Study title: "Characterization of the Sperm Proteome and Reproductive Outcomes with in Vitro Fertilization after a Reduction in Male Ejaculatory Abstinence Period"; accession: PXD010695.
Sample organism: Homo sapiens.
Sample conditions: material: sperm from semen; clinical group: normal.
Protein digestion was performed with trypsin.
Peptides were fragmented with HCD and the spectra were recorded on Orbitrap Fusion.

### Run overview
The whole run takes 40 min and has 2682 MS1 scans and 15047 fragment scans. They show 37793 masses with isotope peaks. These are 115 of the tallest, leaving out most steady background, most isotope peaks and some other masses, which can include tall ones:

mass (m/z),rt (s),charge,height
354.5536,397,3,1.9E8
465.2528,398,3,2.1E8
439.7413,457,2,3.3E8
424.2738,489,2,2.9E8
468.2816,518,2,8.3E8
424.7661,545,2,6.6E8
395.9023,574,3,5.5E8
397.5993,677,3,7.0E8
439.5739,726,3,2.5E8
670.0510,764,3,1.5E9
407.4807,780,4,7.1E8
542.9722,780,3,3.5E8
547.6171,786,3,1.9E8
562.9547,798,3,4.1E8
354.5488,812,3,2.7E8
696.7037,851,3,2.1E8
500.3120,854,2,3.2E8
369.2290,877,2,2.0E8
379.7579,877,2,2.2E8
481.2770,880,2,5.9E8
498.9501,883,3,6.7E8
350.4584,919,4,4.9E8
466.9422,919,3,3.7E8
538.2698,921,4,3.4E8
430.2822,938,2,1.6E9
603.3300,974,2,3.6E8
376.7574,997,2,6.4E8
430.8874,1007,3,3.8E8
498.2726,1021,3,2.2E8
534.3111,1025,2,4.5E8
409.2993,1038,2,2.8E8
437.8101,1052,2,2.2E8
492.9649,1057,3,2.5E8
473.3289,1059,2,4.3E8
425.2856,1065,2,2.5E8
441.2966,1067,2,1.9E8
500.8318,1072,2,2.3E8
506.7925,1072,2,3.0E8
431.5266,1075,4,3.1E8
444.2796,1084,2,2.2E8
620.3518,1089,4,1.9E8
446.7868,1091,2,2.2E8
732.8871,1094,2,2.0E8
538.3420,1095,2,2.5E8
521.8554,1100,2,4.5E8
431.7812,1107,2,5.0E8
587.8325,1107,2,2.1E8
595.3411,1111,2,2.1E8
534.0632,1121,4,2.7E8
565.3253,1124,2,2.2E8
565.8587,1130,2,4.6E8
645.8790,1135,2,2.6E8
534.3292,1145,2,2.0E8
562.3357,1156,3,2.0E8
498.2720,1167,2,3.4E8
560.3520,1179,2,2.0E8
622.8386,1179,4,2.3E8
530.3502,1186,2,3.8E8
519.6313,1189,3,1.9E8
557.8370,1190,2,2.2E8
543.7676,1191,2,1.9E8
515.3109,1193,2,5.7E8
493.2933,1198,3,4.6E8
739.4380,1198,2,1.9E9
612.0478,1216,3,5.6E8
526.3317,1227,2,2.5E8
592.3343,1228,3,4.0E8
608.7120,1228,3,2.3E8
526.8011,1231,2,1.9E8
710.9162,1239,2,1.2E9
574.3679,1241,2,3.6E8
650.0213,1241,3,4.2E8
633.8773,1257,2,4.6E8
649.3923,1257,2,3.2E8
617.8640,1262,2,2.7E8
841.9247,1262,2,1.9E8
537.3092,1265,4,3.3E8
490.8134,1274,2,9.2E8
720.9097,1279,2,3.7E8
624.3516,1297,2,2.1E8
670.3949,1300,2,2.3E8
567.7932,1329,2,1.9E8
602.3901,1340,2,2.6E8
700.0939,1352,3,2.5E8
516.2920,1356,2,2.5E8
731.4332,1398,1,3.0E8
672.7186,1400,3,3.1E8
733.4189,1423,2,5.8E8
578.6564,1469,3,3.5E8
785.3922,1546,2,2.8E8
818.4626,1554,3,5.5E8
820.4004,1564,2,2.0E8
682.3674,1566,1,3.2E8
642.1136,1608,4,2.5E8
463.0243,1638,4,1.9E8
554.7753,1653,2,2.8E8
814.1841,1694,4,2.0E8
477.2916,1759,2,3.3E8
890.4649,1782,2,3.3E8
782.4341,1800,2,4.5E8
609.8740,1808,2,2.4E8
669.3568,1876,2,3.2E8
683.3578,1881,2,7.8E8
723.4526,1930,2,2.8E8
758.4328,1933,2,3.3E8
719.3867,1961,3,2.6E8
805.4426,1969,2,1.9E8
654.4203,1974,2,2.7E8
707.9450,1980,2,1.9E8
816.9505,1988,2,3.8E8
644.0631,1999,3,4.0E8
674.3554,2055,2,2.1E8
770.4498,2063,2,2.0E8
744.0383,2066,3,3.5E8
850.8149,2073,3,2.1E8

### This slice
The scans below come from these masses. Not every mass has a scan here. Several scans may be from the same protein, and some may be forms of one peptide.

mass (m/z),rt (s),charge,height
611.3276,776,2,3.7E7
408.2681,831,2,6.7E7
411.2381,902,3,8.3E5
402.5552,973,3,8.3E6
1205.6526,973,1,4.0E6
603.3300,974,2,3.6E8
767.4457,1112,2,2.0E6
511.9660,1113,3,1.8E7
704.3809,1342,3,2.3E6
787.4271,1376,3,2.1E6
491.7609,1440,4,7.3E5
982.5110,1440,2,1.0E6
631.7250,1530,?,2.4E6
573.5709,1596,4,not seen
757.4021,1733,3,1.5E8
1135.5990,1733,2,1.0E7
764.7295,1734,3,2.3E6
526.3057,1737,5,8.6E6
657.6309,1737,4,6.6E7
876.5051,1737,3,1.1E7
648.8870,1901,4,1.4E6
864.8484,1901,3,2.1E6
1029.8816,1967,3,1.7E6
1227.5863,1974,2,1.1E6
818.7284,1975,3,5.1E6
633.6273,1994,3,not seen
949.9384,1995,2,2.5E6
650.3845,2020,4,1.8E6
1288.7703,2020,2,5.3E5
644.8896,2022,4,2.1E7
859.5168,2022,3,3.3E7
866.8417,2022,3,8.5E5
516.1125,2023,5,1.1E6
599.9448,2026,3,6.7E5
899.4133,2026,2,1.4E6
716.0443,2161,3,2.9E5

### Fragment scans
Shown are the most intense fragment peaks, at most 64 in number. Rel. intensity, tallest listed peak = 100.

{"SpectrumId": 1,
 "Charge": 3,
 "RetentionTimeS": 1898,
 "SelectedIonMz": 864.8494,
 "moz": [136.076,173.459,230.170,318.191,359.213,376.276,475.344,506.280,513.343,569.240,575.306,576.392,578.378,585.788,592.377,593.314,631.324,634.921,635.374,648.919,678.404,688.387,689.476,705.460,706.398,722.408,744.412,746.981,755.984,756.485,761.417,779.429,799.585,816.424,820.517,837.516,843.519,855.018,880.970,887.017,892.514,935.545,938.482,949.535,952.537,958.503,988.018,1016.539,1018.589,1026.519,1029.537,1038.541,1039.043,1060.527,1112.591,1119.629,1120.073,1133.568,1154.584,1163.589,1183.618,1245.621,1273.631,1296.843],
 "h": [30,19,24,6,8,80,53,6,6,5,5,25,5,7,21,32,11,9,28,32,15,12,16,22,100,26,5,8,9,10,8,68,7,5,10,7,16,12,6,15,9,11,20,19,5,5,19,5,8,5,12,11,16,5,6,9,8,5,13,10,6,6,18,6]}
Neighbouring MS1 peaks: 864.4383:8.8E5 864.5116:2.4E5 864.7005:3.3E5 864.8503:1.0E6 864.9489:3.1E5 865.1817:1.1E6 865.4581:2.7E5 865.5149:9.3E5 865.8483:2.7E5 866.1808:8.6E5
Best hit: (+229.16)-VK(+229.16)IPEGTILTM(+15.99)DMLTVK(+229.16)
Chance of being right: 99%
From: N-acetylneuraminate-9-phosphate synthase (NANS, Q9NR45)
Ion assignments:
mz,ion
230.170,cleaved tag
376.276,y1
475.344,y2
513.343,b5^2+
576.392,y3
592.377,b7^2+
648.919,b8^2+
689.476,y4
705.460,b9^2+
746.981,b10-18^2+
755.984,b10^2+
756.485,b10^2+ iso1
799.585,b3
820.517,y5
843.519,parent-64^3+
887.017,b12^2+
935.545,y6
952.537,b13^2+
1119.629,y8-64
1183.618,y8

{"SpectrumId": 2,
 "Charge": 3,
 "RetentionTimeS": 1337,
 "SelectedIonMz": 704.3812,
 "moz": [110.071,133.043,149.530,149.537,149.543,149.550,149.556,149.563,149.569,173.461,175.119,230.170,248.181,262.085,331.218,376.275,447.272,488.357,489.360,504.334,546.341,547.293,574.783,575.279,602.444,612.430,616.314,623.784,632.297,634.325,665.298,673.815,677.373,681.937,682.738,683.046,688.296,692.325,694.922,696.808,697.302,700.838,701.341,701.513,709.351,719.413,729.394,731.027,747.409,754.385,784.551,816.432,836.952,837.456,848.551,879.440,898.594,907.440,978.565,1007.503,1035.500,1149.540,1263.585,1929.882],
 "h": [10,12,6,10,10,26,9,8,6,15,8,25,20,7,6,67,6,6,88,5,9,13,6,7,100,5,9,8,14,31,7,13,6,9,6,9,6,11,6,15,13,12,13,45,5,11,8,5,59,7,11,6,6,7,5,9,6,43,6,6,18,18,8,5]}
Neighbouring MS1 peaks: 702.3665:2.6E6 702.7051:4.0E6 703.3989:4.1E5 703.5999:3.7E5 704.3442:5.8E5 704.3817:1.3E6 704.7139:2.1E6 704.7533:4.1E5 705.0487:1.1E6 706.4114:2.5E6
Best hit: (+229.16)-TSESLC(+57.02)QNNM(+15.99)VILK(+229.16)
Chance of being right: 99%
From: Exportin-1 (XPO1, O14980)
Ion assignments:
mz,ion
133.043,imm(C(cam))
230.170,cleaved tag
262.085,int. NM(+15.99)
331.218,b1
376.275,y1
489.360,y2
547.293,b3
602.444,y3
616.314,b4-18
634.325,b4
683.046,parent-64^3+
701.513,y4
719.413,a5
729.394,b5-18
747.409,b5
784.551,y5-64
848.551,y5
879.440,a6
898.594,y6-64
907.440,b6
1007.503,a7
1035.500,b7
1149.540,b8
1263.585,b9

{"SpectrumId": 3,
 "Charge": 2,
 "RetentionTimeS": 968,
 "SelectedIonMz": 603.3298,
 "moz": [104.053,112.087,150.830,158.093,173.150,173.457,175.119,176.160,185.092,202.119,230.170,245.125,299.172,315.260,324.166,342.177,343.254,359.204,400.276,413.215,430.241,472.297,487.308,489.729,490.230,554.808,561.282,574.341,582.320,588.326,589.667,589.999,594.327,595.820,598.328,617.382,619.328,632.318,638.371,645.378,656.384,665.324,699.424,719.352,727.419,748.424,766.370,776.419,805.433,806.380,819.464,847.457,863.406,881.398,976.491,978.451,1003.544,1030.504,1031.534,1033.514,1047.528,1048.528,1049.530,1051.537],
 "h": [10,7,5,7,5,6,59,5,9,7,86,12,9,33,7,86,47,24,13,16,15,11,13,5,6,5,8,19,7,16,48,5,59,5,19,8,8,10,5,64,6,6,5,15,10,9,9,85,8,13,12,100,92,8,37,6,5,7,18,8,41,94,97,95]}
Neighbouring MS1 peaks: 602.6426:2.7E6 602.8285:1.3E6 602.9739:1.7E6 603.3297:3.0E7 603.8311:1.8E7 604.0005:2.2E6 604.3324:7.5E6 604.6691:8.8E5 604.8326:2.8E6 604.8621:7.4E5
Best hit: (+229.16)-LGSSAMAPSR
Chance of being right: 99%
From: Isoform 2 of Triosephosphate isomerase (TPI1, P60174-3)
Ion assignments:
mz,ion
104.053,imm(M)
112.087,imm(R-17)
158.093,y1-17
175.119,y1
185.092,int. PS
230.170,cleaved tag
245.125,y2-17
315.260,a1
342.177,y3-17
343.254,b1
359.204,y3
400.276,b2
413.215,y4-17
430.241,y4
487.308,b3
561.282,y5
574.341,b4
594.327,parent-18^2+
617.382,a5
632.318,y6
645.378,b5
719.352,y7
748.424,a6
776.419,b6
806.380,y8
819.464,a7
847.457,b7
863.406,y9
1003.544,a9
1031.534,b9

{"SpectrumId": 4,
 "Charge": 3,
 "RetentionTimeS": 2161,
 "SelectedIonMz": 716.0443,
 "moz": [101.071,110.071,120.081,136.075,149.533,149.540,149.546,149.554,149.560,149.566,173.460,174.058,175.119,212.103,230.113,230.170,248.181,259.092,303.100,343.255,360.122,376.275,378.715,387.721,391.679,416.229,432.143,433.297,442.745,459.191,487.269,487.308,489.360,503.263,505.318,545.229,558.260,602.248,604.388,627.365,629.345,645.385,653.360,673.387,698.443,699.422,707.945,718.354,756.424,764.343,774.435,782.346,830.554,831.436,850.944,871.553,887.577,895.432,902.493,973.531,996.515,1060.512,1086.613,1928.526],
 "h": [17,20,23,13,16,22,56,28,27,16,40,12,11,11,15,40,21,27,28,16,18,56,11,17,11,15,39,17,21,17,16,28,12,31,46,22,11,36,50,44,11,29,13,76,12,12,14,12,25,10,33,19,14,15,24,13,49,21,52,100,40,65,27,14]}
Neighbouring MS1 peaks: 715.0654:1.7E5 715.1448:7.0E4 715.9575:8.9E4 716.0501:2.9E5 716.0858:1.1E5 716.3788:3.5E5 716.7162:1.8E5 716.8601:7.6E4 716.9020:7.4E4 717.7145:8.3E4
Best hit: (+229.16)-ISGWTQALPDM(+15.99)VVSHLF
Chance of being right: 99%
From: Protein NDRG1 (NDRG1, Q92597)
Ion assignments:
mz,ion
101.071,imm(Q)
110.071,imm(H)
120.081,imm(F)
230.170,cleaved tag
343.255,b1
360.122,int. PDM(+15.99)
416.229,y3
459.191,int. PDM(+15.99)V
487.308,b3
503.263,y4
558.260,int. PDM(+15.99)VV
673.387,b4
756.424,b5-18
774.435,b5
902.493,b6
973.531,b7
996.515,y9-64
1060.512,y9
1086.613,b8

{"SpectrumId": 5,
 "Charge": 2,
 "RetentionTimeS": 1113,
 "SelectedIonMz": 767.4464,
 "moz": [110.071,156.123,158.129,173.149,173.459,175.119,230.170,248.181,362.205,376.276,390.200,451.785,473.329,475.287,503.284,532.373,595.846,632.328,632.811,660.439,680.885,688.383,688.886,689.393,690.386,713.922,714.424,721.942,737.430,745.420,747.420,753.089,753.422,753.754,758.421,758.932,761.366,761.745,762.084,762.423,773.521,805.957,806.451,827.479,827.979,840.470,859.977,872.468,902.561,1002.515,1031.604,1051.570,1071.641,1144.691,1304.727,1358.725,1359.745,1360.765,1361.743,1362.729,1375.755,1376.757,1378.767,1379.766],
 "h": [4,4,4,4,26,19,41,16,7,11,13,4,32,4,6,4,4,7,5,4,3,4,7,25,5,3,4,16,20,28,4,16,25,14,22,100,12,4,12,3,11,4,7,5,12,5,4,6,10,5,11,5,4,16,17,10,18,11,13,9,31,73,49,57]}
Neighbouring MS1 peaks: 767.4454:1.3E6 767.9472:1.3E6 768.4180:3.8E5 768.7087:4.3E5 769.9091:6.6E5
Best hit: (+229.16)-C(+57.02)LEELQK(+229.16)R
Chance of being right: 99%
From: Proteasome subunit beta type-2 (PSMB2, P49721)
Ion assignments:
mz,ion
175.119,y1
230.170,cleaved tag
362.205,a1
390.200,b1
451.785,y5^2+
475.287,a2
503.284,b2
532.373,y2
632.328,b3
660.439,y3
758.932,parent-17^2+
761.366,b4
773.521,y4
902.561,y5
1002.515,b6
1031.604,y6
1144.691,y7

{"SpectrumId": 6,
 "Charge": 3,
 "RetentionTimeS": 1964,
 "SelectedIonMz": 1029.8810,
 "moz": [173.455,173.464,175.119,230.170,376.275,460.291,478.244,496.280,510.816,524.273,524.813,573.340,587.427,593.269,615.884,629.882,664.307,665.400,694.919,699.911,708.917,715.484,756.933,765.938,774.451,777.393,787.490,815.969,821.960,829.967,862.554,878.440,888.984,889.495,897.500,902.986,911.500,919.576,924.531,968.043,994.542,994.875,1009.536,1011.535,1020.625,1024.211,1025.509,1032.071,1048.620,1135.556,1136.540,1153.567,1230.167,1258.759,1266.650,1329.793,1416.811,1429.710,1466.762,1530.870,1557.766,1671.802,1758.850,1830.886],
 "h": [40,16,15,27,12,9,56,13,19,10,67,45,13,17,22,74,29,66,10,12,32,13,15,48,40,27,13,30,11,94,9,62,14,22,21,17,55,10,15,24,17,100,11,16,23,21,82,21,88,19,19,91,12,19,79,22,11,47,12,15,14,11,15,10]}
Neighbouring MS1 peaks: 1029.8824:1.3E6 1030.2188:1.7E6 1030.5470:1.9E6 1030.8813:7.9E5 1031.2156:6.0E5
Best hit: (+229.16)-K(+229.16)QFGEPLASNQYLQFTLADMATR
Chance of being right: 99%
From: Isobutyryl-CoA dehydrogenase, mitochondrial (ACAD8, Q9UKU7)
Ion assignments:
mz,ion
175.119,y1
230.170,cleaved tag
460.291,b4^2+
478.244,y4
524.813,b5^2+
573.340,b6^2+
587.427,b1
593.269,y5
629.882,b7^2+
664.307,y6
665.400,b8^2+
699.911,b9-18^2+
708.917,b9^2+
715.484,b2
756.933,b10-18^2+
765.938,b10^2+
777.393,y7
829.967,b11^2+
862.554,b3
878.440,y8
902.986,b12-17^2+
911.500,b12^2+
919.576,b4
968.043,b13^2+
1020.625,a5
1024.211,parent-17^3+
1025.509,y9
1032.071,b14^2+
1048.620,b5
1135.556,y10-18
1136.540,y10-17
1153.567,y10
1258.759,b7
1266.650,y11
1329.793,b8
1429.710,y12
1530.870,b10
1557.766,y13
1671.802,y14
1758.850,y15

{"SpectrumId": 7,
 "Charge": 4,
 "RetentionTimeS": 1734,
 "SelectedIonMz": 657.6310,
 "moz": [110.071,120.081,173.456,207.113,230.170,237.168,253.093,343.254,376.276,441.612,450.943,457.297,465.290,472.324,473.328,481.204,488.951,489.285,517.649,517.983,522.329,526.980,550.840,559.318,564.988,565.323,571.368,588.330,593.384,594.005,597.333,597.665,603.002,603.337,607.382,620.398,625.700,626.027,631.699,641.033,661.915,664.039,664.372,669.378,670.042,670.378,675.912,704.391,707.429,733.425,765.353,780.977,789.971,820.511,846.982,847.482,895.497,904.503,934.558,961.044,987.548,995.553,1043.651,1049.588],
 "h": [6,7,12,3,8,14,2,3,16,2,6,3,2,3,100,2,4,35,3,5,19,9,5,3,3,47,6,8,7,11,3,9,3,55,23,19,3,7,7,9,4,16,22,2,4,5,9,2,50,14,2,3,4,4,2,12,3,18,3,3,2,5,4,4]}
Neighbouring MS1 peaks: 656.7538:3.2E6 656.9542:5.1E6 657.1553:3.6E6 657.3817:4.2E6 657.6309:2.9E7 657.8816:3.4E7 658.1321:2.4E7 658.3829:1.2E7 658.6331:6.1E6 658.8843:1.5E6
Best hit: (+229.16)-IIDK(+229.16)N(+0.98)GIHDLDNISFPK(+229.16)
Chance of being right: 99%
From: Proteasome subunit beta type-2 (PSMB2, P49721)
Ion assignments:
mz,ion
110.071,imm(H)
120.081,imm(F)
230.170,cleaved tag
237.168,y2^2+
253.093,int. HD
343.254,b1
376.276,y1
450.943,b8^3+
473.328,y2
481.204,int. HDLD
489.285,b9^3+
522.329,b5^2+
526.980,b10^3+
550.840,b6^2+
565.323,b11^3+
571.368,b3
603.337,b12^3+
607.382,b7^2+
620.398,y3
641.033,b13^3+
670.042,b14^3+
670.378,b14^3+ iso1
675.912,b8^2+
707.429,y4
733.425,b9^2+
789.971,b10^2+
820.511,y5
847.482,b11^2+
895.497,b12-18^2+
904.503,b12^2+
934.558,y6
961.044,b13^2+
995.553,b14-18^2+
1043.651,b5
1049.588,y7

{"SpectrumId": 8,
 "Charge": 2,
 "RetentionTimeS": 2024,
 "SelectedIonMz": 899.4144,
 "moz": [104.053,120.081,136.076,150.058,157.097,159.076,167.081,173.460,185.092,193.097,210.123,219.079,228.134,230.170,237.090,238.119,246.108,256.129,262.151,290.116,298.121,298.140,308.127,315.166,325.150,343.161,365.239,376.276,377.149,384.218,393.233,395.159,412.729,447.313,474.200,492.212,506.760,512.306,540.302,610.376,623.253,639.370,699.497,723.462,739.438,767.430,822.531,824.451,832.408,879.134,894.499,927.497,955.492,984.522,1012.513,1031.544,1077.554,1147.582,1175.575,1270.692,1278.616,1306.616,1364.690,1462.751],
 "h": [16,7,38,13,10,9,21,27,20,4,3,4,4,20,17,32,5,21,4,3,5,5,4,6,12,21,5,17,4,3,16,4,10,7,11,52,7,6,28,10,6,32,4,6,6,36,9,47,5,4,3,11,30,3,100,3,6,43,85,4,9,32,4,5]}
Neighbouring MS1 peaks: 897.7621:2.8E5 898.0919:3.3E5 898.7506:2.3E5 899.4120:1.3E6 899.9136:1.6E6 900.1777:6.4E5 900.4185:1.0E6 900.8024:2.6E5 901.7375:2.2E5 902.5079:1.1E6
Best hit: (+229.16)-YFVQGMGYMPSASM
Chance of being right: 99%
From: Protein NDRG1 (NDRG1, Q92597)
Ion assignments:
mz,ion
104.053,imm(M)
120.081,imm(F)
136.076,imm(Y)
150.058,y1
157.097,int. PS-28
159.076,int. SA
167.081,int. PS-18
185.092,int. PS
219.079,y2-18
228.134,int. VQ
230.170,cleaved tag
237.090,y2
238.119,int. PSA-18
246.108,int. SAS
256.129,int. PSA
290.116,y3-18
308.127,y3
343.161,int. PSAS
365.239,a1
377.149,y4-18
393.233,b1
395.159,y4
474.200,y5-18
492.212,y5
512.306,a2
540.302,b2
623.253,y6
639.370,b3
739.438,a4
767.430,b4
824.451,b5
927.497,a6
955.492,b6
984.522,a7
1012.513,b7
1147.582,a8
1175.575,b8
1278.616,a9
1306.616,b9

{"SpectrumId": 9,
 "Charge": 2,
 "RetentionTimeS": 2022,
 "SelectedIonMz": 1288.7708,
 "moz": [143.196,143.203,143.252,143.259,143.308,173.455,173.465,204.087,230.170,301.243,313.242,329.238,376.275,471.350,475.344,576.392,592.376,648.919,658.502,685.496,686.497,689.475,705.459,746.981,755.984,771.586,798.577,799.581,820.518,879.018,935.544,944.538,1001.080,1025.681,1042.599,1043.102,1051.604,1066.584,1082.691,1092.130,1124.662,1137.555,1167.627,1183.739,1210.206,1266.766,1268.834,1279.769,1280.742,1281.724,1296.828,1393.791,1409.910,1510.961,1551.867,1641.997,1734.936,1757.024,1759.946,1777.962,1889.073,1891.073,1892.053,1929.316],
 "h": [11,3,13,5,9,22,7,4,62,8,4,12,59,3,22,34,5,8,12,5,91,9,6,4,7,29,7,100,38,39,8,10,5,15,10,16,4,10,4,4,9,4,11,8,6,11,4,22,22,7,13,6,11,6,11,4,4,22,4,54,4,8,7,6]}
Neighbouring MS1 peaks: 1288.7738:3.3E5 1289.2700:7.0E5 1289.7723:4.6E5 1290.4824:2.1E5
Against scan 1, the neutral mass is about 16.00 Da lighter. Recurring here: scan 1's b9^2+, b10^2+, y1, y2, y3, y4, y5 and y6. Moved by the same mass, divided by the ion's charge: that scan's b12^2+ to 879.018, b13^2+ to 944.538, y8 to 1167.627.
Best hit: (+229.16)-VK(+229.16)IPEGTILTMDMLTVK(+229.16)
Chance of being right: 99%
From: N-acetylneuraminate-9-phosphate synthase (NANS, Q9NR45)
Ion assignments:
mz,ion
230.170,cleaved tag
301.243,a1
329.238,b1
376.275,y1
471.350,int. K(+229.16)I
475.344,y2
576.392,y3
648.919,b8^2+
658.502,a2
686.497,b2
689.475,y4
705.459,b9^2+
746.981,b10-18^2+
755.984,b10^2+
771.586,a3
799.581,b3
820.518,y5
879.018,b12^2+
935.544,y6
944.538,b13^2+
1001.080,b14^2+
1025.681,b5
1042.599,b15-18^2+
1043.102,b15-18^2+ iso1
1051.604,b15^2+
1066.584,y7
1082.691,b6
1092.130,b16-18^2+
1124.662,y16^2+
1167.627,y8
1183.739,b7
1268.834,a8
1279.769,parent-18^2+
1296.828,b8
1393.791,y10
1409.910,b9
1510.961,b10
1551.867,y12
1641.997,b11
1757.024,b12
1759.946,y14-18
1777.962,y14

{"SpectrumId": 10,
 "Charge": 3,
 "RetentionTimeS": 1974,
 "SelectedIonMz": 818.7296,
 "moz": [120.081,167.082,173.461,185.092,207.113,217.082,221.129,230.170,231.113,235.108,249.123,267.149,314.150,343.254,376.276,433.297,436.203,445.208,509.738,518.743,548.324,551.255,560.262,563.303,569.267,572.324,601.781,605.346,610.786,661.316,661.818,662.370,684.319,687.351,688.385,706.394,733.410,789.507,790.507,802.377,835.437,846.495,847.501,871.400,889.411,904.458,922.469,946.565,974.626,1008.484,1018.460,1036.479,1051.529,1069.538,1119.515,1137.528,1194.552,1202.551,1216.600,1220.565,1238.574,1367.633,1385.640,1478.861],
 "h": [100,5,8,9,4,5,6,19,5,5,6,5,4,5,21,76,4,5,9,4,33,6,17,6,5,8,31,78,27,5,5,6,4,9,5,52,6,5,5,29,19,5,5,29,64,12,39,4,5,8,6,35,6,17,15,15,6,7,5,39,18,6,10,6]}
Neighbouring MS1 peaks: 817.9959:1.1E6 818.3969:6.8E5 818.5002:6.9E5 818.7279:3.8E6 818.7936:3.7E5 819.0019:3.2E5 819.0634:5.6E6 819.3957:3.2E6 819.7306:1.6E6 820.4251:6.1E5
Best hit: (+229.16)-INDDDSFTTFFSETGN(+0.98)GK(+229.16)
Chance of being right: 99%
From: Tubulin alpha-8 chain (TUBA8, Q9NY65)
Ion assignments:
mz,ion
120.081,imm(F)
207.113,int. SF-28
217.082,int. SE
221.129,int. FT-28
230.170,cleaved tag
231.113,int. FT-18
235.108,int. SF
249.123,int. FT
343.254,b1
376.276,y1
433.297,y2
548.324,y3
572.324,b3
605.346,y4
687.351,b4
688.385,y5-18
706.394,y5
802.377,b5
835.437,y6
871.400,b6-18
889.411,b6
904.458,y7-18
922.469,y7
1008.484,a7
1018.460,b7-18
1036.479,b7
1051.529,y8-18
1069.538,y8
1119.515,b8-18
1137.528,b8
1216.600,y9
1220.565,b9-18
1238.574,b9
1367.633,b10-18
1385.640,b10

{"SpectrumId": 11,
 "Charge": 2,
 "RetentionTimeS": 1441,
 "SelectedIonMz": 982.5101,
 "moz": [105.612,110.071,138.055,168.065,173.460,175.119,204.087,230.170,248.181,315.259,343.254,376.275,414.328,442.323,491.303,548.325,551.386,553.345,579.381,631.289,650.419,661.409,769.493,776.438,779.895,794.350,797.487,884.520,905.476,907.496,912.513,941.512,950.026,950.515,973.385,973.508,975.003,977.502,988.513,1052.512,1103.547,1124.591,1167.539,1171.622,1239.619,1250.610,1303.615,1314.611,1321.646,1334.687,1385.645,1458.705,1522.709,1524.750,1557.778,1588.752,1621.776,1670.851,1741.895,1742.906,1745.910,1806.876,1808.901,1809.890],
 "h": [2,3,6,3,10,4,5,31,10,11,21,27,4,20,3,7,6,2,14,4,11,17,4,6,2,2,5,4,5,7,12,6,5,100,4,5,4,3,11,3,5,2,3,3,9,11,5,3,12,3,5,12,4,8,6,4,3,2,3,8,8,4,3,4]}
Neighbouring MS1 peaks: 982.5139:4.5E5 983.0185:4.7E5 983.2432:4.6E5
Best hit: (+229.16)-IVHAFDM(+15.99)EDLGDK(+229.16)
Chance of being right: 99%
From: CDGSH iron-sulfur domain-containing protein 1 (CISD1, Q9NZ45)
Ion assignments:
mz,ion
110.071,imm(H)
230.170,cleaved tag
315.259,a1
343.254,b1
376.275,y1
414.328,a2
442.323,b2
491.303,y2
548.325,y3
551.386,a3
579.381,b3
650.419,b4
661.409,y4
769.493,a5
776.438,y5
797.487,b5
884.520,a6
905.476,y6
912.513,b6
950.515,parent-64^2+
973.508,parent-18^2+
988.513,y7-64
1052.512,y7
1103.547,y8-64
1124.591,b8-64
1167.539,y8
1239.619,b9-64
1250.610,y9-64
1303.615,b9
1314.611,y9
1321.646,y10-64
1385.645,y10
1458.705,y11-64
1522.709,y11
1524.750,b12-64
1557.778,y12-64
1588.752,b12
1621.776,y12

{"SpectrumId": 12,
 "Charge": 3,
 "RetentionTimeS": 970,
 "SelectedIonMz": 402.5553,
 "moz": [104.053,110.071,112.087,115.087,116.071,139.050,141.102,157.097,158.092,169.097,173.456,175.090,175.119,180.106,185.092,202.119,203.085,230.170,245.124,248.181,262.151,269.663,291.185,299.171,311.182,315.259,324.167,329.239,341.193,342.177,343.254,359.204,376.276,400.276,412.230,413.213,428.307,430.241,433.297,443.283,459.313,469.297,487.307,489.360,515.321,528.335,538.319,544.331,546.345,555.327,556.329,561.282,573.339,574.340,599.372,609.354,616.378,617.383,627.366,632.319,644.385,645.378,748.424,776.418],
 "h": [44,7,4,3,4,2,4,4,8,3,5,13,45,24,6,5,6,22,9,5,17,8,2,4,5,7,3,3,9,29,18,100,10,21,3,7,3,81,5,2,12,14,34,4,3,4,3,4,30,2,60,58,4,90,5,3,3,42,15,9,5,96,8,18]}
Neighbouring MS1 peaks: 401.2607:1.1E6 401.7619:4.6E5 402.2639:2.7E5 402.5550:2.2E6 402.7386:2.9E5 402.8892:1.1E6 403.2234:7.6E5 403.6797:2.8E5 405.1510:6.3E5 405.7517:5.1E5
The same neutral mass as scan 3, in a different charge state and at about the same time. Shared peaks include scan 3's b4, b5, b6, y1, y3, y4, y5 and y6.
Best hit: (+229.16)-LGSSAMAPSR
Chance of being right: 99%
From: Isoform 2 of Triosephosphate isomerase (TPI1, P60174-3)
Ion assignments:
mz,ion
104.053,imm(M)
112.087,imm(R-17)
141.102,int. AP-28
157.097,int. PS-28
158.092,y1-17
169.097,int. AP
175.090,int. AM-28
175.119,y1
180.106,y3^2+
185.092,int. PS
203.085,int. AM
230.170,cleaved tag
245.124,y2-17
262.151,y2
315.259,a1
341.193,y3-18
342.177,y3-17
343.254,b1
359.204,y3
400.276,b2
412.230,y4-18
413.213,y4-17
430.241,y4
459.313,a3
469.297,b3-18
487.307,b3
546.345,a4
556.329,b4-18
561.282,y5
574.340,b4
617.383,a5
627.366,b5-18
632.319,y6
645.378,b5
748.424,a6
776.418,b6

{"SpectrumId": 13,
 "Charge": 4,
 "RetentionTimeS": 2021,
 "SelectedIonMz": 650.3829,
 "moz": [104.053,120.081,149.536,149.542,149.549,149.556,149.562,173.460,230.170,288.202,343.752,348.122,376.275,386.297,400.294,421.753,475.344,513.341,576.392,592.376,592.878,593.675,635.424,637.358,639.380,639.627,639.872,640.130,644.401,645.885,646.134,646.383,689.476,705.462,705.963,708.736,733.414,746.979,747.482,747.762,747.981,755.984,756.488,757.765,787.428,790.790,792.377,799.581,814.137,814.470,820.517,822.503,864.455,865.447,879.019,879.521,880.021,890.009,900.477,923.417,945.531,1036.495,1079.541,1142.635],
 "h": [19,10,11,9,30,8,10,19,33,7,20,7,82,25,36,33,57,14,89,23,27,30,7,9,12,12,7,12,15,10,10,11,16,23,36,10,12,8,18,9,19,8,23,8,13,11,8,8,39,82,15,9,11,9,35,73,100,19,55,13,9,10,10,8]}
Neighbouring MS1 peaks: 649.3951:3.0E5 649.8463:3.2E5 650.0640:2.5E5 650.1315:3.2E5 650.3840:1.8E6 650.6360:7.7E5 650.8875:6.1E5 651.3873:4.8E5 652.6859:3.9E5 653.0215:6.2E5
Relative to scan 9, the neutral mass is about 21.98 Da heavier. Shared peaks include scan 9's b3, b9^2+, b10^2+, y1, y2, y3, y4 and y5. Shifted by that mass, divided by the ion's charge: that scan's b12^2+ to 890.009.
Best hit: (+229.16)-VK(+229.16)IPEGTILTMDMLTVK(+229.16) and a sodium ion in place of a proton (+21.982 Da), position not fixed by the fragments
Chance of being right: 90%
From: N-acetylneuraminate-9-phosphate synthase (NANS, Q9NR45)
Ion assignments:
mz,ion
104.053,imm(M)
230.170,cleaved tag
343.752,b2^2+
376.275,y1
400.294,b3^2+
475.344,y2
513.341,b5^2+
576.392,y3
592.376,b7^2+
592.878,b7^2+ iso1
645.885,parent-18^4+
646.134,parent-17^4+
646.383,parent-17^4+ iso1
689.476,y4
705.462,b9^2+
705.963,b9^2+ iso1
746.979,b10-18^2+
755.984,b10^2+
787.428,y12^2+
799.581,b3
820.517,y5
890.009,b12^2+
900.477,y14^2+

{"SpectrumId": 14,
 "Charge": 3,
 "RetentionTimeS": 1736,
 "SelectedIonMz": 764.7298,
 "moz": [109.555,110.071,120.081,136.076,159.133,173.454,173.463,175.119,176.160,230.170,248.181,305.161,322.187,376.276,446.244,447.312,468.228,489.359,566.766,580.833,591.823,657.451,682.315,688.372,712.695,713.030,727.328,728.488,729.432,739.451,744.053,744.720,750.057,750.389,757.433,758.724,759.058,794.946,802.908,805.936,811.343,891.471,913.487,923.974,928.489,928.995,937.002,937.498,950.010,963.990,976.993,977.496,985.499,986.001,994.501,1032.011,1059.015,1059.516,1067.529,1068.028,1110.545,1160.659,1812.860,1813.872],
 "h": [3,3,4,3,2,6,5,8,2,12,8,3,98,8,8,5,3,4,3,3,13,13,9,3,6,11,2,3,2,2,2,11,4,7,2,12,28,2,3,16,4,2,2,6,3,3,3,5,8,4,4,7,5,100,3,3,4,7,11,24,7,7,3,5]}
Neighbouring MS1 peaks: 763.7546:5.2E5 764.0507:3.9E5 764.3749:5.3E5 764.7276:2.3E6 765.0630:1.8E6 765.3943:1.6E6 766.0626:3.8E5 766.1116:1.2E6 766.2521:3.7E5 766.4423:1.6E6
Best hit: (+229.16)-TDLEK(+229.16)DIISDTSGDFR with a sodium ion in place of a proton (+21.982 Da); the site is not settled
Chance of being right: 40%
Could also be: something unlisted (confidence 60%)
From: Annexin A2 (ANXA2, P07355) (or a close relative), if the peptide is right
Ion assignments:
mz,ion
120.081,imm(F)
175.119,y1
230.170,cleaved tag
305.161,y2-17
322.187,y2
446.244,b2
591.823,b6^2+
682.315,y6
688.372,b4
758.724,parent-18^3+
759.058,parent-17^3+
802.908,y12^2+
805.936,b10^2+
891.471,b12-17^2+
923.974,y14^2+
928.489,b13^2+
928.995,b13^2+ iso1
976.993,b14-18^2+
977.496,b14-17^2+
986.001,b14^2+
1110.545,y10

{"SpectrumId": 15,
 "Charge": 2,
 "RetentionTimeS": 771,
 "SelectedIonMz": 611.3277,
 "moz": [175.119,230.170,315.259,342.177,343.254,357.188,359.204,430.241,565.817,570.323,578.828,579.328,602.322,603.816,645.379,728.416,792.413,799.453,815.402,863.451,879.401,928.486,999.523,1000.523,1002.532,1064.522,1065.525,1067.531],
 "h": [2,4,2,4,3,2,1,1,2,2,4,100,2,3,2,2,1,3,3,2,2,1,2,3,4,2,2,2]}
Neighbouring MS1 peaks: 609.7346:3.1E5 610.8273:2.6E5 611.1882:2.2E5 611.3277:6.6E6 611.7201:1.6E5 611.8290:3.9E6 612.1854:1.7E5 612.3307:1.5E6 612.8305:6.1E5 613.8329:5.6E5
Compared with scan 3, this peptide measures about 16.00 Da heavier. Recurring here: that scan's b1, b5, y1, y3 and y4. Shifted by that mass: scan 3's b6 to 792.413, b7 to 863.451, y9 to 879.401.
Best hit: (+229.16)-LGSSAM(+15.99)APSR
Chance of being right: 90%
From: Isoform 2 of Triosephosphate isomerase (TPI1, P60174-3)
Ion assignments:
mz,ion
175.119,y1
230.170,cleaved tag
315.259,a1
342.177,y3-17
343.254,b1
359.204,y3
430.241,y4
579.328,parent-64^2+
602.322,parent-18^2+
645.379,b5
728.416,b6-64
792.413,b6
799.453,b7-64
815.402,y9-64
863.451,b7
879.401,y9

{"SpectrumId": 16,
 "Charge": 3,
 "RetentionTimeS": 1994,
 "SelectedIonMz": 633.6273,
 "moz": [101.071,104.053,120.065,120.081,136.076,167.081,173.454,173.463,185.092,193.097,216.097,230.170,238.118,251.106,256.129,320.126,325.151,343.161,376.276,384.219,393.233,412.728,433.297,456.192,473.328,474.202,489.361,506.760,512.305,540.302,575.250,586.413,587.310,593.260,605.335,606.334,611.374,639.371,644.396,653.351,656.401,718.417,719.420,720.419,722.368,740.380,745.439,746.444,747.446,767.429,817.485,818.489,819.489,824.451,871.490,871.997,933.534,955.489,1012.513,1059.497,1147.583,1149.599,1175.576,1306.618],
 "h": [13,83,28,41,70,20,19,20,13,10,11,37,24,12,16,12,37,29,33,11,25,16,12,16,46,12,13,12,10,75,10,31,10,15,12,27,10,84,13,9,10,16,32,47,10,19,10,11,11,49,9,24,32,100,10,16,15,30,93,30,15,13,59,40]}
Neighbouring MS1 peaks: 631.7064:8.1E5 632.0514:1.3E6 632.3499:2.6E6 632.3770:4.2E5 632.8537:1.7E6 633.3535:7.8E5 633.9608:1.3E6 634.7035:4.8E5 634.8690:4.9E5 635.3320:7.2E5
Against scan 8, the neutral mass is about 101.05 Da heavier. Recurring here: that scan's b2, b3, b4, b5, b6, b7, b8 and b9. Moved by the same mass: scan 8's y1 to 251.106 (y2 here), y5 to 593.260 (y6 here).
Best hit: (+229.16)-YFVQGMGYMPSASMT
Chance of being right: 99%
From: Protein NDRG1 (NDRG1, Q92597)
Ion assignments:
mz,ion
101.071,imm(Q)
104.053,imm(M)
120.065,y1
120.081,imm(F)
136.076,imm(Y)
167.081,int. PS-18
185.092,int. PS
230.170,cleaved tag
238.118,int. PSA-18
251.106,y2
256.129,int. PSA
320.126,y3-18
343.161,int. PSAS
393.233,b1
474.202,int. PSASM
512.305,a2
540.302,b2
575.250,y6-18
593.260,y6
611.374,a3
639.371,b3
767.429,b4
824.451,b5
955.489,b6
1012.513,b7
1147.583,a8
1175.576,b8
1306.618,b9

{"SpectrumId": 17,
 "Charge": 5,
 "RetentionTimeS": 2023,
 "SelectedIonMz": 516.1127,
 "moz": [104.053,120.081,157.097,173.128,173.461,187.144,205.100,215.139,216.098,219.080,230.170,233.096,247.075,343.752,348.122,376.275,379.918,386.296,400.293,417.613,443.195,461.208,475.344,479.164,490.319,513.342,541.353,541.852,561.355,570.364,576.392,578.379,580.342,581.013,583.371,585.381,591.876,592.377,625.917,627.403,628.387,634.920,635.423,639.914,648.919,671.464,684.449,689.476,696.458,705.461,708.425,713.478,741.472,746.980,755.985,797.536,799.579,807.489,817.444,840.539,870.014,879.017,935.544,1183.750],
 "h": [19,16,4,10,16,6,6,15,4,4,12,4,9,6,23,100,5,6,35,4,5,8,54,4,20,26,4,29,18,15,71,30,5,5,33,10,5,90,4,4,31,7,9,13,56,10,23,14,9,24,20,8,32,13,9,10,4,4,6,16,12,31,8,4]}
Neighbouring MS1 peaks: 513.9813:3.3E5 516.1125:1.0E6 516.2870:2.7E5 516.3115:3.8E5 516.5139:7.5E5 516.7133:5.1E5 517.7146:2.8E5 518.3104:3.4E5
The same neutral mass as scan 9, at another charge and at about the same time. Recurring here: that scan's b9^2+, b10^2+, b12^2+, y1, y2, y3, y4 and y6.
Best hit: (+229.16)-VK(+229.16)IPEGTILTMDMLTVK(+229.16)
Chance of being right: 99%
From: N-acetylneuraminate-9-phosphate synthase (NANS, Q9NR45)
Ion assignments:
mz,ion
104.053,imm(M)
187.144,int. TI-28
205.100,int. TM-28
215.139,int. TI
219.080,int. MD-28
230.170,cleaved tag
233.096,int. TM
247.075,int. MD
343.752,b2^2+
348.122,int. TMD
376.275,y1
400.293,b3^2+
461.208,int. LTMD
475.344,y2
479.164,int. TMDM
513.342,b5^2+
541.852,b6^2+
576.392,y3
583.371,b7-18^2+
592.377,b7^2+
639.914,b8-18^2+
648.919,b8^2+
671.464,y4-18
689.476,y4
696.458,b9-18^2+
705.461,b9^2+
746.980,b10-18^2+
755.985,b10^2+
799.579,b3
870.014,b12-18^2+
879.017,b12^2+
935.544,y6
1183.750,b7
Probably mixed in: (+229.16)-DAVLLVFANK(+229.16), 3+, precursor 516.66. Ions: y2 490.319, y3 561.355, b4 628.387, y4 708.425, b5 741.472, y5 807.489, b6 840.539

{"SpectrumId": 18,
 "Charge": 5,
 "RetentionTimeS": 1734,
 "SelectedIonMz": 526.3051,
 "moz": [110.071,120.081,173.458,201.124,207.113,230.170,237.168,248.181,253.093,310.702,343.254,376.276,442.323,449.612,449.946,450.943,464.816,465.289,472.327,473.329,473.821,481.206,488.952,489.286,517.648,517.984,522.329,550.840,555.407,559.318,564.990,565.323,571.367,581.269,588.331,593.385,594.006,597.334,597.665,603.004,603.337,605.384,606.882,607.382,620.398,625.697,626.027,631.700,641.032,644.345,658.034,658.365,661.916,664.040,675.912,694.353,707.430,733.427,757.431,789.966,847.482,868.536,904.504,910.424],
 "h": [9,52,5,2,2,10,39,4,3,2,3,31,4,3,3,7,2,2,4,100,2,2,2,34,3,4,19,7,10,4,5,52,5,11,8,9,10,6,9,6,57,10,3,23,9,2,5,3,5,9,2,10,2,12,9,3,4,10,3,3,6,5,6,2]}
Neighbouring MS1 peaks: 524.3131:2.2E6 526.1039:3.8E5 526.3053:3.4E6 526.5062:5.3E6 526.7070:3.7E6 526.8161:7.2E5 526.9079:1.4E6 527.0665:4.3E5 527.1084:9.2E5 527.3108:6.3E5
The same neutral mass as scan 7, in a different charge state and at about the same time. The peaks in common include scan 7's b12^2+, b12^3+, b13^3+, y1, y2, y2^2+, y3 and y4.
Best hit: (+229.16)-IIDK(+229.16)N(+0.98)GIHDLDNISFPK(+229.16)
Chance of being right: 99%
From: Proteasome subunit beta type-2 (PSMB2, P49721)
Ion assignments:
mz,ion
110.071,imm(H)
120.081,imm(F)
201.124,int. IS
230.170,cleaved tag
237.168,y2^2+
253.093,int. HD
310.702,y3^2+
343.254,b1
376.276,y1
450.943,b8^3+
464.816,b4^2+
473.329,y2
481.206,int. HDLD
489.286,b9^3+
522.329,b5^2+
550.840,b6^2+
565.323,b11^3+
571.367,b3
603.337,b12^3+
607.382,b7^2+
620.398,y3
641.032,b13^3+
675.912,b8^2+
707.430,y4
733.427,b9^2+
789.966,b10^2+
847.482,b11^2+
904.504,b12^2+

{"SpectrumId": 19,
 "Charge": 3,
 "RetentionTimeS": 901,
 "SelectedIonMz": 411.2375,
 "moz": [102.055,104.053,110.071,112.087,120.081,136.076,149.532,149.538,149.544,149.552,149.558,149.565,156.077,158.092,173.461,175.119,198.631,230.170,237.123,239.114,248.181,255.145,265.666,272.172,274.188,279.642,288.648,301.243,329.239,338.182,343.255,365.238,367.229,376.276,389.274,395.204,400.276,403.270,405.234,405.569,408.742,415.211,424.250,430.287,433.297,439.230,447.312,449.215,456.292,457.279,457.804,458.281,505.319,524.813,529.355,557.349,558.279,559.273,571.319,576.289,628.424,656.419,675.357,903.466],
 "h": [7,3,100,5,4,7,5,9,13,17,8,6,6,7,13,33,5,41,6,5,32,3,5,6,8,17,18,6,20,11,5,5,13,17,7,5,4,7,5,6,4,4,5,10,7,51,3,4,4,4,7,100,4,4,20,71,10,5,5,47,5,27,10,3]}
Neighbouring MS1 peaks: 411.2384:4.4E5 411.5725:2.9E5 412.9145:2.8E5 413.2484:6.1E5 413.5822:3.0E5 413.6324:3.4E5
Best hit: (+229.16)-VEVVHTYR
Chance of being right: 99%
From: Protein NDRG1 (NDRG1, Q92597)
Ion assignments:
mz,ion
102.055,imm(E)
110.071,imm(H)
112.087,imm(R-17)
136.076,imm(Y)
158.092,y1-17
175.119,y1
230.170,cleaved tag
239.114,int. HT
279.642,y4-18^2+
288.648,y4^2+
301.243,a1
329.239,b1
338.182,y2
405.234,parent-18^3+
405.569,parent-18^3+ iso1
430.287,a2
439.230,y3
458.281,b2
529.355,a3
557.349,b3
558.279,y4-18
576.289,y4
628.424,a4
656.419,b4
675.357,y5
903.466,y7

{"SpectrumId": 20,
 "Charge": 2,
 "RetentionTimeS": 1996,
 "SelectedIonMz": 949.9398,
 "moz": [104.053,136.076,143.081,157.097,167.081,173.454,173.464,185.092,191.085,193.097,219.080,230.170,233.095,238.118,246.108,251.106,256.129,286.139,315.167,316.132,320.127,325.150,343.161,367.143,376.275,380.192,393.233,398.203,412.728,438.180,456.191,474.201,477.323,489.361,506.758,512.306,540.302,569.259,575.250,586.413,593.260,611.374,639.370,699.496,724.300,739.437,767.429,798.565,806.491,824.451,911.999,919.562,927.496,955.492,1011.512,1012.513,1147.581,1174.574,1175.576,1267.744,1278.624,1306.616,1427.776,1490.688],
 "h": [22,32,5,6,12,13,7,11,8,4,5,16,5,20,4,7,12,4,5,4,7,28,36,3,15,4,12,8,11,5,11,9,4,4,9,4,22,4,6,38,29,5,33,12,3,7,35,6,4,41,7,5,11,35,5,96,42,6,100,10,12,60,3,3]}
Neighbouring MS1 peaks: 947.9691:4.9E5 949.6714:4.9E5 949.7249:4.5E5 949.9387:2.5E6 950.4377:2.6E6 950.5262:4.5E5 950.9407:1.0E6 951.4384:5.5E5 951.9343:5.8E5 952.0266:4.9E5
Same neutral mass as scan 16, in a different charge state and at about the same time. Shared peaks include scan 16's b4, b5, b6, b7, b8, b9, y2 and y6.
Best hit: (+229.16)-YFVQGMGYMPSASMT
Chance of being right: 99%
From: Protein NDRG1 (NDRG1, Q92597)
Ion assignments:
mz,ion
104.053,imm(M)
136.076,imm(Y)
157.097,int. PS-28
167.081,int. PS-18
185.092,int. PS
191.085,int. SM-28
219.080,int. SM
230.170,cleaved tag
233.095,y2-18
238.118,int. PSA-18
246.108,int. SAS
251.106,y2
256.129,int. PSA
316.132,int. MPS
320.127,y3-18
343.161,int. PSAS
393.233,b1
474.201,int. PSASM
512.306,a2
540.302,b2
575.250,y6-18
593.260,y6
611.374,a3
639.370,b3
724.300,y7
739.437,a4
767.429,b4
824.451,b5
927.496,a6
955.492,b6
1012.513,b7
1147.581,a8
1175.576,b8
1278.624,a9
1306.616,b9
1490.688,b11

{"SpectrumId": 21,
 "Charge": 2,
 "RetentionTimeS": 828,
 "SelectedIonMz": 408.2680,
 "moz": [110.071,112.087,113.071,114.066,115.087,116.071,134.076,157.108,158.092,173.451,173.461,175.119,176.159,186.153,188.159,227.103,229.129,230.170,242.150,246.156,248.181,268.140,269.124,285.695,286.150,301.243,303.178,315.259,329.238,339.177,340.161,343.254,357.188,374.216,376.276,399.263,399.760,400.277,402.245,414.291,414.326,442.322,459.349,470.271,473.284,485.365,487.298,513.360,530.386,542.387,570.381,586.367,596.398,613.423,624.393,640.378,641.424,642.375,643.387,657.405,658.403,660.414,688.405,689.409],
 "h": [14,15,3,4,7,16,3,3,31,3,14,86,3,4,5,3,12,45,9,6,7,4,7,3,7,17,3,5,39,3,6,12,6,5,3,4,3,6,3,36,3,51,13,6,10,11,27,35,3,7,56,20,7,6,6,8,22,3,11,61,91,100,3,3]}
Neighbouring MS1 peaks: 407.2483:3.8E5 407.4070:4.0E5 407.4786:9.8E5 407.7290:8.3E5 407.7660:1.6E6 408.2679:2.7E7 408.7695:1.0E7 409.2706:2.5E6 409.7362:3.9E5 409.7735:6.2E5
Best hit: none found

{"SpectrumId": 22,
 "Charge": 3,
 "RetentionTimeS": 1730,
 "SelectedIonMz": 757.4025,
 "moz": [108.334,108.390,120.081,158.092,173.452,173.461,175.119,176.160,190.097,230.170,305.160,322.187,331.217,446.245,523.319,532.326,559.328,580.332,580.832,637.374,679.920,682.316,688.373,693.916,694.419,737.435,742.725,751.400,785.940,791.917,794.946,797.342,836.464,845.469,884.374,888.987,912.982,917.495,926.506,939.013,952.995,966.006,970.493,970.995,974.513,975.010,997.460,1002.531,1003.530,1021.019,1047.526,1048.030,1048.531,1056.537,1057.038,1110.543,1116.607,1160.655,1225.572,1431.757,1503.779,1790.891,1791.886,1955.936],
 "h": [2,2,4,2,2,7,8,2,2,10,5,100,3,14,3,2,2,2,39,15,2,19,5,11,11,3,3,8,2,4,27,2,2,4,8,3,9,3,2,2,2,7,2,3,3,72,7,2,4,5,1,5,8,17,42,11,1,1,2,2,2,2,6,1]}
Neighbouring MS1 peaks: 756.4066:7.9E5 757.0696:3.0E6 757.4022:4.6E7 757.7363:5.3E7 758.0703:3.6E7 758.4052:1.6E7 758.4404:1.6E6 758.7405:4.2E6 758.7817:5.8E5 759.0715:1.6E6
Best hit: (+229.16)-TDLEK(+229.16)DIISDTSGDFR
Chance of being right: 99%
From: Annexin A2 (ANXA2, P07355) (or a close relative)
Ion assignments:
mz,ion
120.081,imm(F)
158.092,y1-17
175.119,y1
230.170,cleaved tag
305.160,y2-17
322.187,y2
331.217,b1
446.245,b2
523.319,b5^2+
559.328,b3
580.832,b6^2+
637.374,b7^2+
682.316,y6
688.373,b4
693.916,b8^2+
694.419,b8^2+ iso1
737.435,b9^2+
751.400,parent-18^3+
785.940,b10-18^2+
791.917,y12^2+
794.946,b10^2+
797.342,y7
836.464,b11-18^2+
845.469,b11^2+
884.374,y8
888.987,b12^2+
912.982,y14^2+
917.495,b13^2+
966.006,b14-18^2+
970.493,y15^2+
970.995,y15^2+ iso1
975.010,b14^2+
997.460,y9
1110.543,y10
1160.655,b6
1225.572,y11

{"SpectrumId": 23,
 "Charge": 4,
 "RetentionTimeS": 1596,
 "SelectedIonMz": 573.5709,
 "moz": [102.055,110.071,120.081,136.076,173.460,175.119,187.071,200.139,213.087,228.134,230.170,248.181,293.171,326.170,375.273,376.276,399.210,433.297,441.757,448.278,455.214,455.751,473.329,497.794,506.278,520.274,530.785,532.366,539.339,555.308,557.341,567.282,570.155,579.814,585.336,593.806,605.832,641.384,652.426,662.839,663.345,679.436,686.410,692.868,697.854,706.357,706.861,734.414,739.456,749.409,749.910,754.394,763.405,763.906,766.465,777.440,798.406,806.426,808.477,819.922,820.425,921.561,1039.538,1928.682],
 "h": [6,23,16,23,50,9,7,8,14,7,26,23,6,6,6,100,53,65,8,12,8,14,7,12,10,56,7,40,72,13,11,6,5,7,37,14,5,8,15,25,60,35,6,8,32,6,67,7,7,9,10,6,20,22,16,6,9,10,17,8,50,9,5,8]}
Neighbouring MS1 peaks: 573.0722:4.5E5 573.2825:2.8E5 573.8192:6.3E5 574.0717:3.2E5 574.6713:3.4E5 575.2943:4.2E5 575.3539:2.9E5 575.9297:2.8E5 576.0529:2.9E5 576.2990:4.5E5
Best hit: (+229.16)-EFMK(+229.16)DTDSINLYK(+229.16)
Chance of being right: 99%
From: Exportin-1 (XPO1, O14980)
Ion assignments:
mz,ion
102.055,imm(E)
120.081,imm(F)
136.076,imm(Y)
200.139,int. IN-28
228.134,int. IN
230.170,cleaved tag
376.276,y1
497.794,b4^2+
506.278,b2
539.339,y2
555.308,b5^2+
605.832,b6^2+
652.426,y3
663.345,b7^2+
697.854,b8-18^2+
706.861,b8^2+
754.394,b9-18^2+
763.405,b9^2+
763.906,b9^2+ iso1
766.465,y4
820.425,b10^2+

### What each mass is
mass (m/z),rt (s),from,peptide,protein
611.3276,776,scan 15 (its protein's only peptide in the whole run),(+229.16)-LGSSAM(+15.99)APSR,TPI1 (rests on one peptide)
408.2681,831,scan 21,unlabelled,-
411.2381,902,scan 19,(+229.16)-VEVVHTYR,NDRG1
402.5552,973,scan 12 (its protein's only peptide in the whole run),(+229.16)-LGSSAMAPSR,TPI1 (rests on one peptide)
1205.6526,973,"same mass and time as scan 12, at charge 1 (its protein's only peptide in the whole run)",(+229.16)-LGSSAMAPSR,TPI1 (rests on one peptide)
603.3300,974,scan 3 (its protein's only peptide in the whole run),(+229.16)-LGSSAMAPSR,TPI1 (rests on one peptide)
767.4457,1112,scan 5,(+229.16)-C(+57.02)LEELQK(+229.16)R,PSMB2
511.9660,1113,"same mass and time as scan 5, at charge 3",(+229.16)-C(+57.02)LEELQK(+229.16)R,PSMB2
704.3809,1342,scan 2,(+229.16)-TSESLC(+57.02)QNNM(+15.99)VILK(+229.16),XPO1
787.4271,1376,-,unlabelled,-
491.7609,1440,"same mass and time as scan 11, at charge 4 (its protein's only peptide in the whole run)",(+229.16)-IVHAFDM(+15.99)EDLGDK(+229.16),CISD1 (rests on one peptide)
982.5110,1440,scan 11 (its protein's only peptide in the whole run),(+229.16)-IVHAFDM(+15.99)EDLGDK(+229.16),CISD1 (rests on one peptide)
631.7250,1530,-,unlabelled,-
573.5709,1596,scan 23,(+229.16)-EFMK(+229.16)DTDSINLYK(+229.16),XPO1
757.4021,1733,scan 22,(+229.16)-TDLEK(+229.16)DIISDTSGDFR,ANXA2 (or a close relative)
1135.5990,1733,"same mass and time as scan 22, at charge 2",(+229.16)-TDLEK(+229.16)DIISDTSGDFR,ANXA2 (or a close relative)
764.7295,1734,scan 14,(+229.16)-TDLEK(+229.16)DIISDTSGDFR with a sodium ion in place of a proton (+21.982 Da) (unlocalised) (only a guess),"ANXA2 (or a close relative), if the peptide is right"
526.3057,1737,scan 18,(+229.16)-IIDK(+229.16)N(+0.98)GIHDLDNISFPK(+229.16),PSMB2
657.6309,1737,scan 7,(+229.16)-IIDK(+229.16)N(+0.98)GIHDLDNISFPK(+229.16),PSMB2
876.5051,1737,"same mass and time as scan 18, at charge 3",(+229.16)-IIDK(+229.16)N(+0.98)GIHDLDNISFPK(+229.16),PSMB2
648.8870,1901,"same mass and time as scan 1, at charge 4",(+229.16)-VK(+229.16)IPEGTILTM(+15.99)DMLTVK(+229.16),NANS
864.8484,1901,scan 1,(+229.16)-VK(+229.16)IPEGTILTM(+15.99)DMLTVK(+229.16),NANS
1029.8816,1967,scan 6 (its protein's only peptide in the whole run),(+229.16)-K(+229.16)QFGEPLASNQYLQFTLADMATR,ACAD8 (rests on one peptide)
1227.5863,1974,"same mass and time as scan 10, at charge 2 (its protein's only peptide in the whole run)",(+229.16)-INDDDSFTTFFSETGN(+0.98)GK(+229.16),TUBA8 (rests on one peptide)
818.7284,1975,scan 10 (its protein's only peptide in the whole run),(+229.16)-INDDDSFTTFFSETGN(+0.98)GK(+229.16),TUBA8 (rests on one peptide)
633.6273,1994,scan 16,(+229.16)-YFVQGMGYMPSASMT,NDRG1
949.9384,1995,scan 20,(+229.16)-YFVQGMGYMPSASMT,NDRG1
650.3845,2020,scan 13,"(+229.16)-VK(+229.16)IPEGTILTMDMLTVK(+229.16) and a sodium ion in place of a proton (+21.982 Da), position not fixed by the fragments",NANS
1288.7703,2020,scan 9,(+229.16)-VK(+229.16)IPEGTILTMDMLTVK(+229.16),NANS
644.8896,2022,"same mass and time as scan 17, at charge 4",(+229.16)-VK(+229.16)IPEGTILTMDMLTVK(+229.16),NANS
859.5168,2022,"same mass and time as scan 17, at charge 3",(+229.16)-VK(+229.16)IPEGTILTMDMLTVK(+229.16),NANS
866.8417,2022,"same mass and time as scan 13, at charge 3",(+229.16)-VK(+229.16)IPEGTILTMDMLTVK(+229.16) + a sodium ion in place of a proton (+21.982 Da) (site open),NANS
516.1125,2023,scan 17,(+229.16)-VK(+229.16)IPEGTILTMDMLTVK(+229.16),NANS
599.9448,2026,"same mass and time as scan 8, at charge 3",(+229.16)-YFVQGMGYMPSASM,NDRG1
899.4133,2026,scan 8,(+229.16)-YFVQGMGYMPSASM,NDRG1
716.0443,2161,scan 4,(+229.16)-ISGWTQALPDM(+15.99)VVSHLF,NDRG1

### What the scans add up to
- Scans 2 and 23: 2 peptides of Exportin-1 (XPO1, O14980). These scans cover residues 159-172 and 443-455 of its 1071 residues.
- Scans 4, 8, 16, 19 and 20: 4 peptides of Protein NDRG1 (NDRG1, Q92597). These scans cover residues 180-196, 205-212 and 307-321 of its 394 residues.
- Scans 5, 7 and 18: 2 peptides of Proteasome subunit beta type-2 (PSMB2, P49721). These scans cover residues 163-170 and 182-198 of its 201 residues.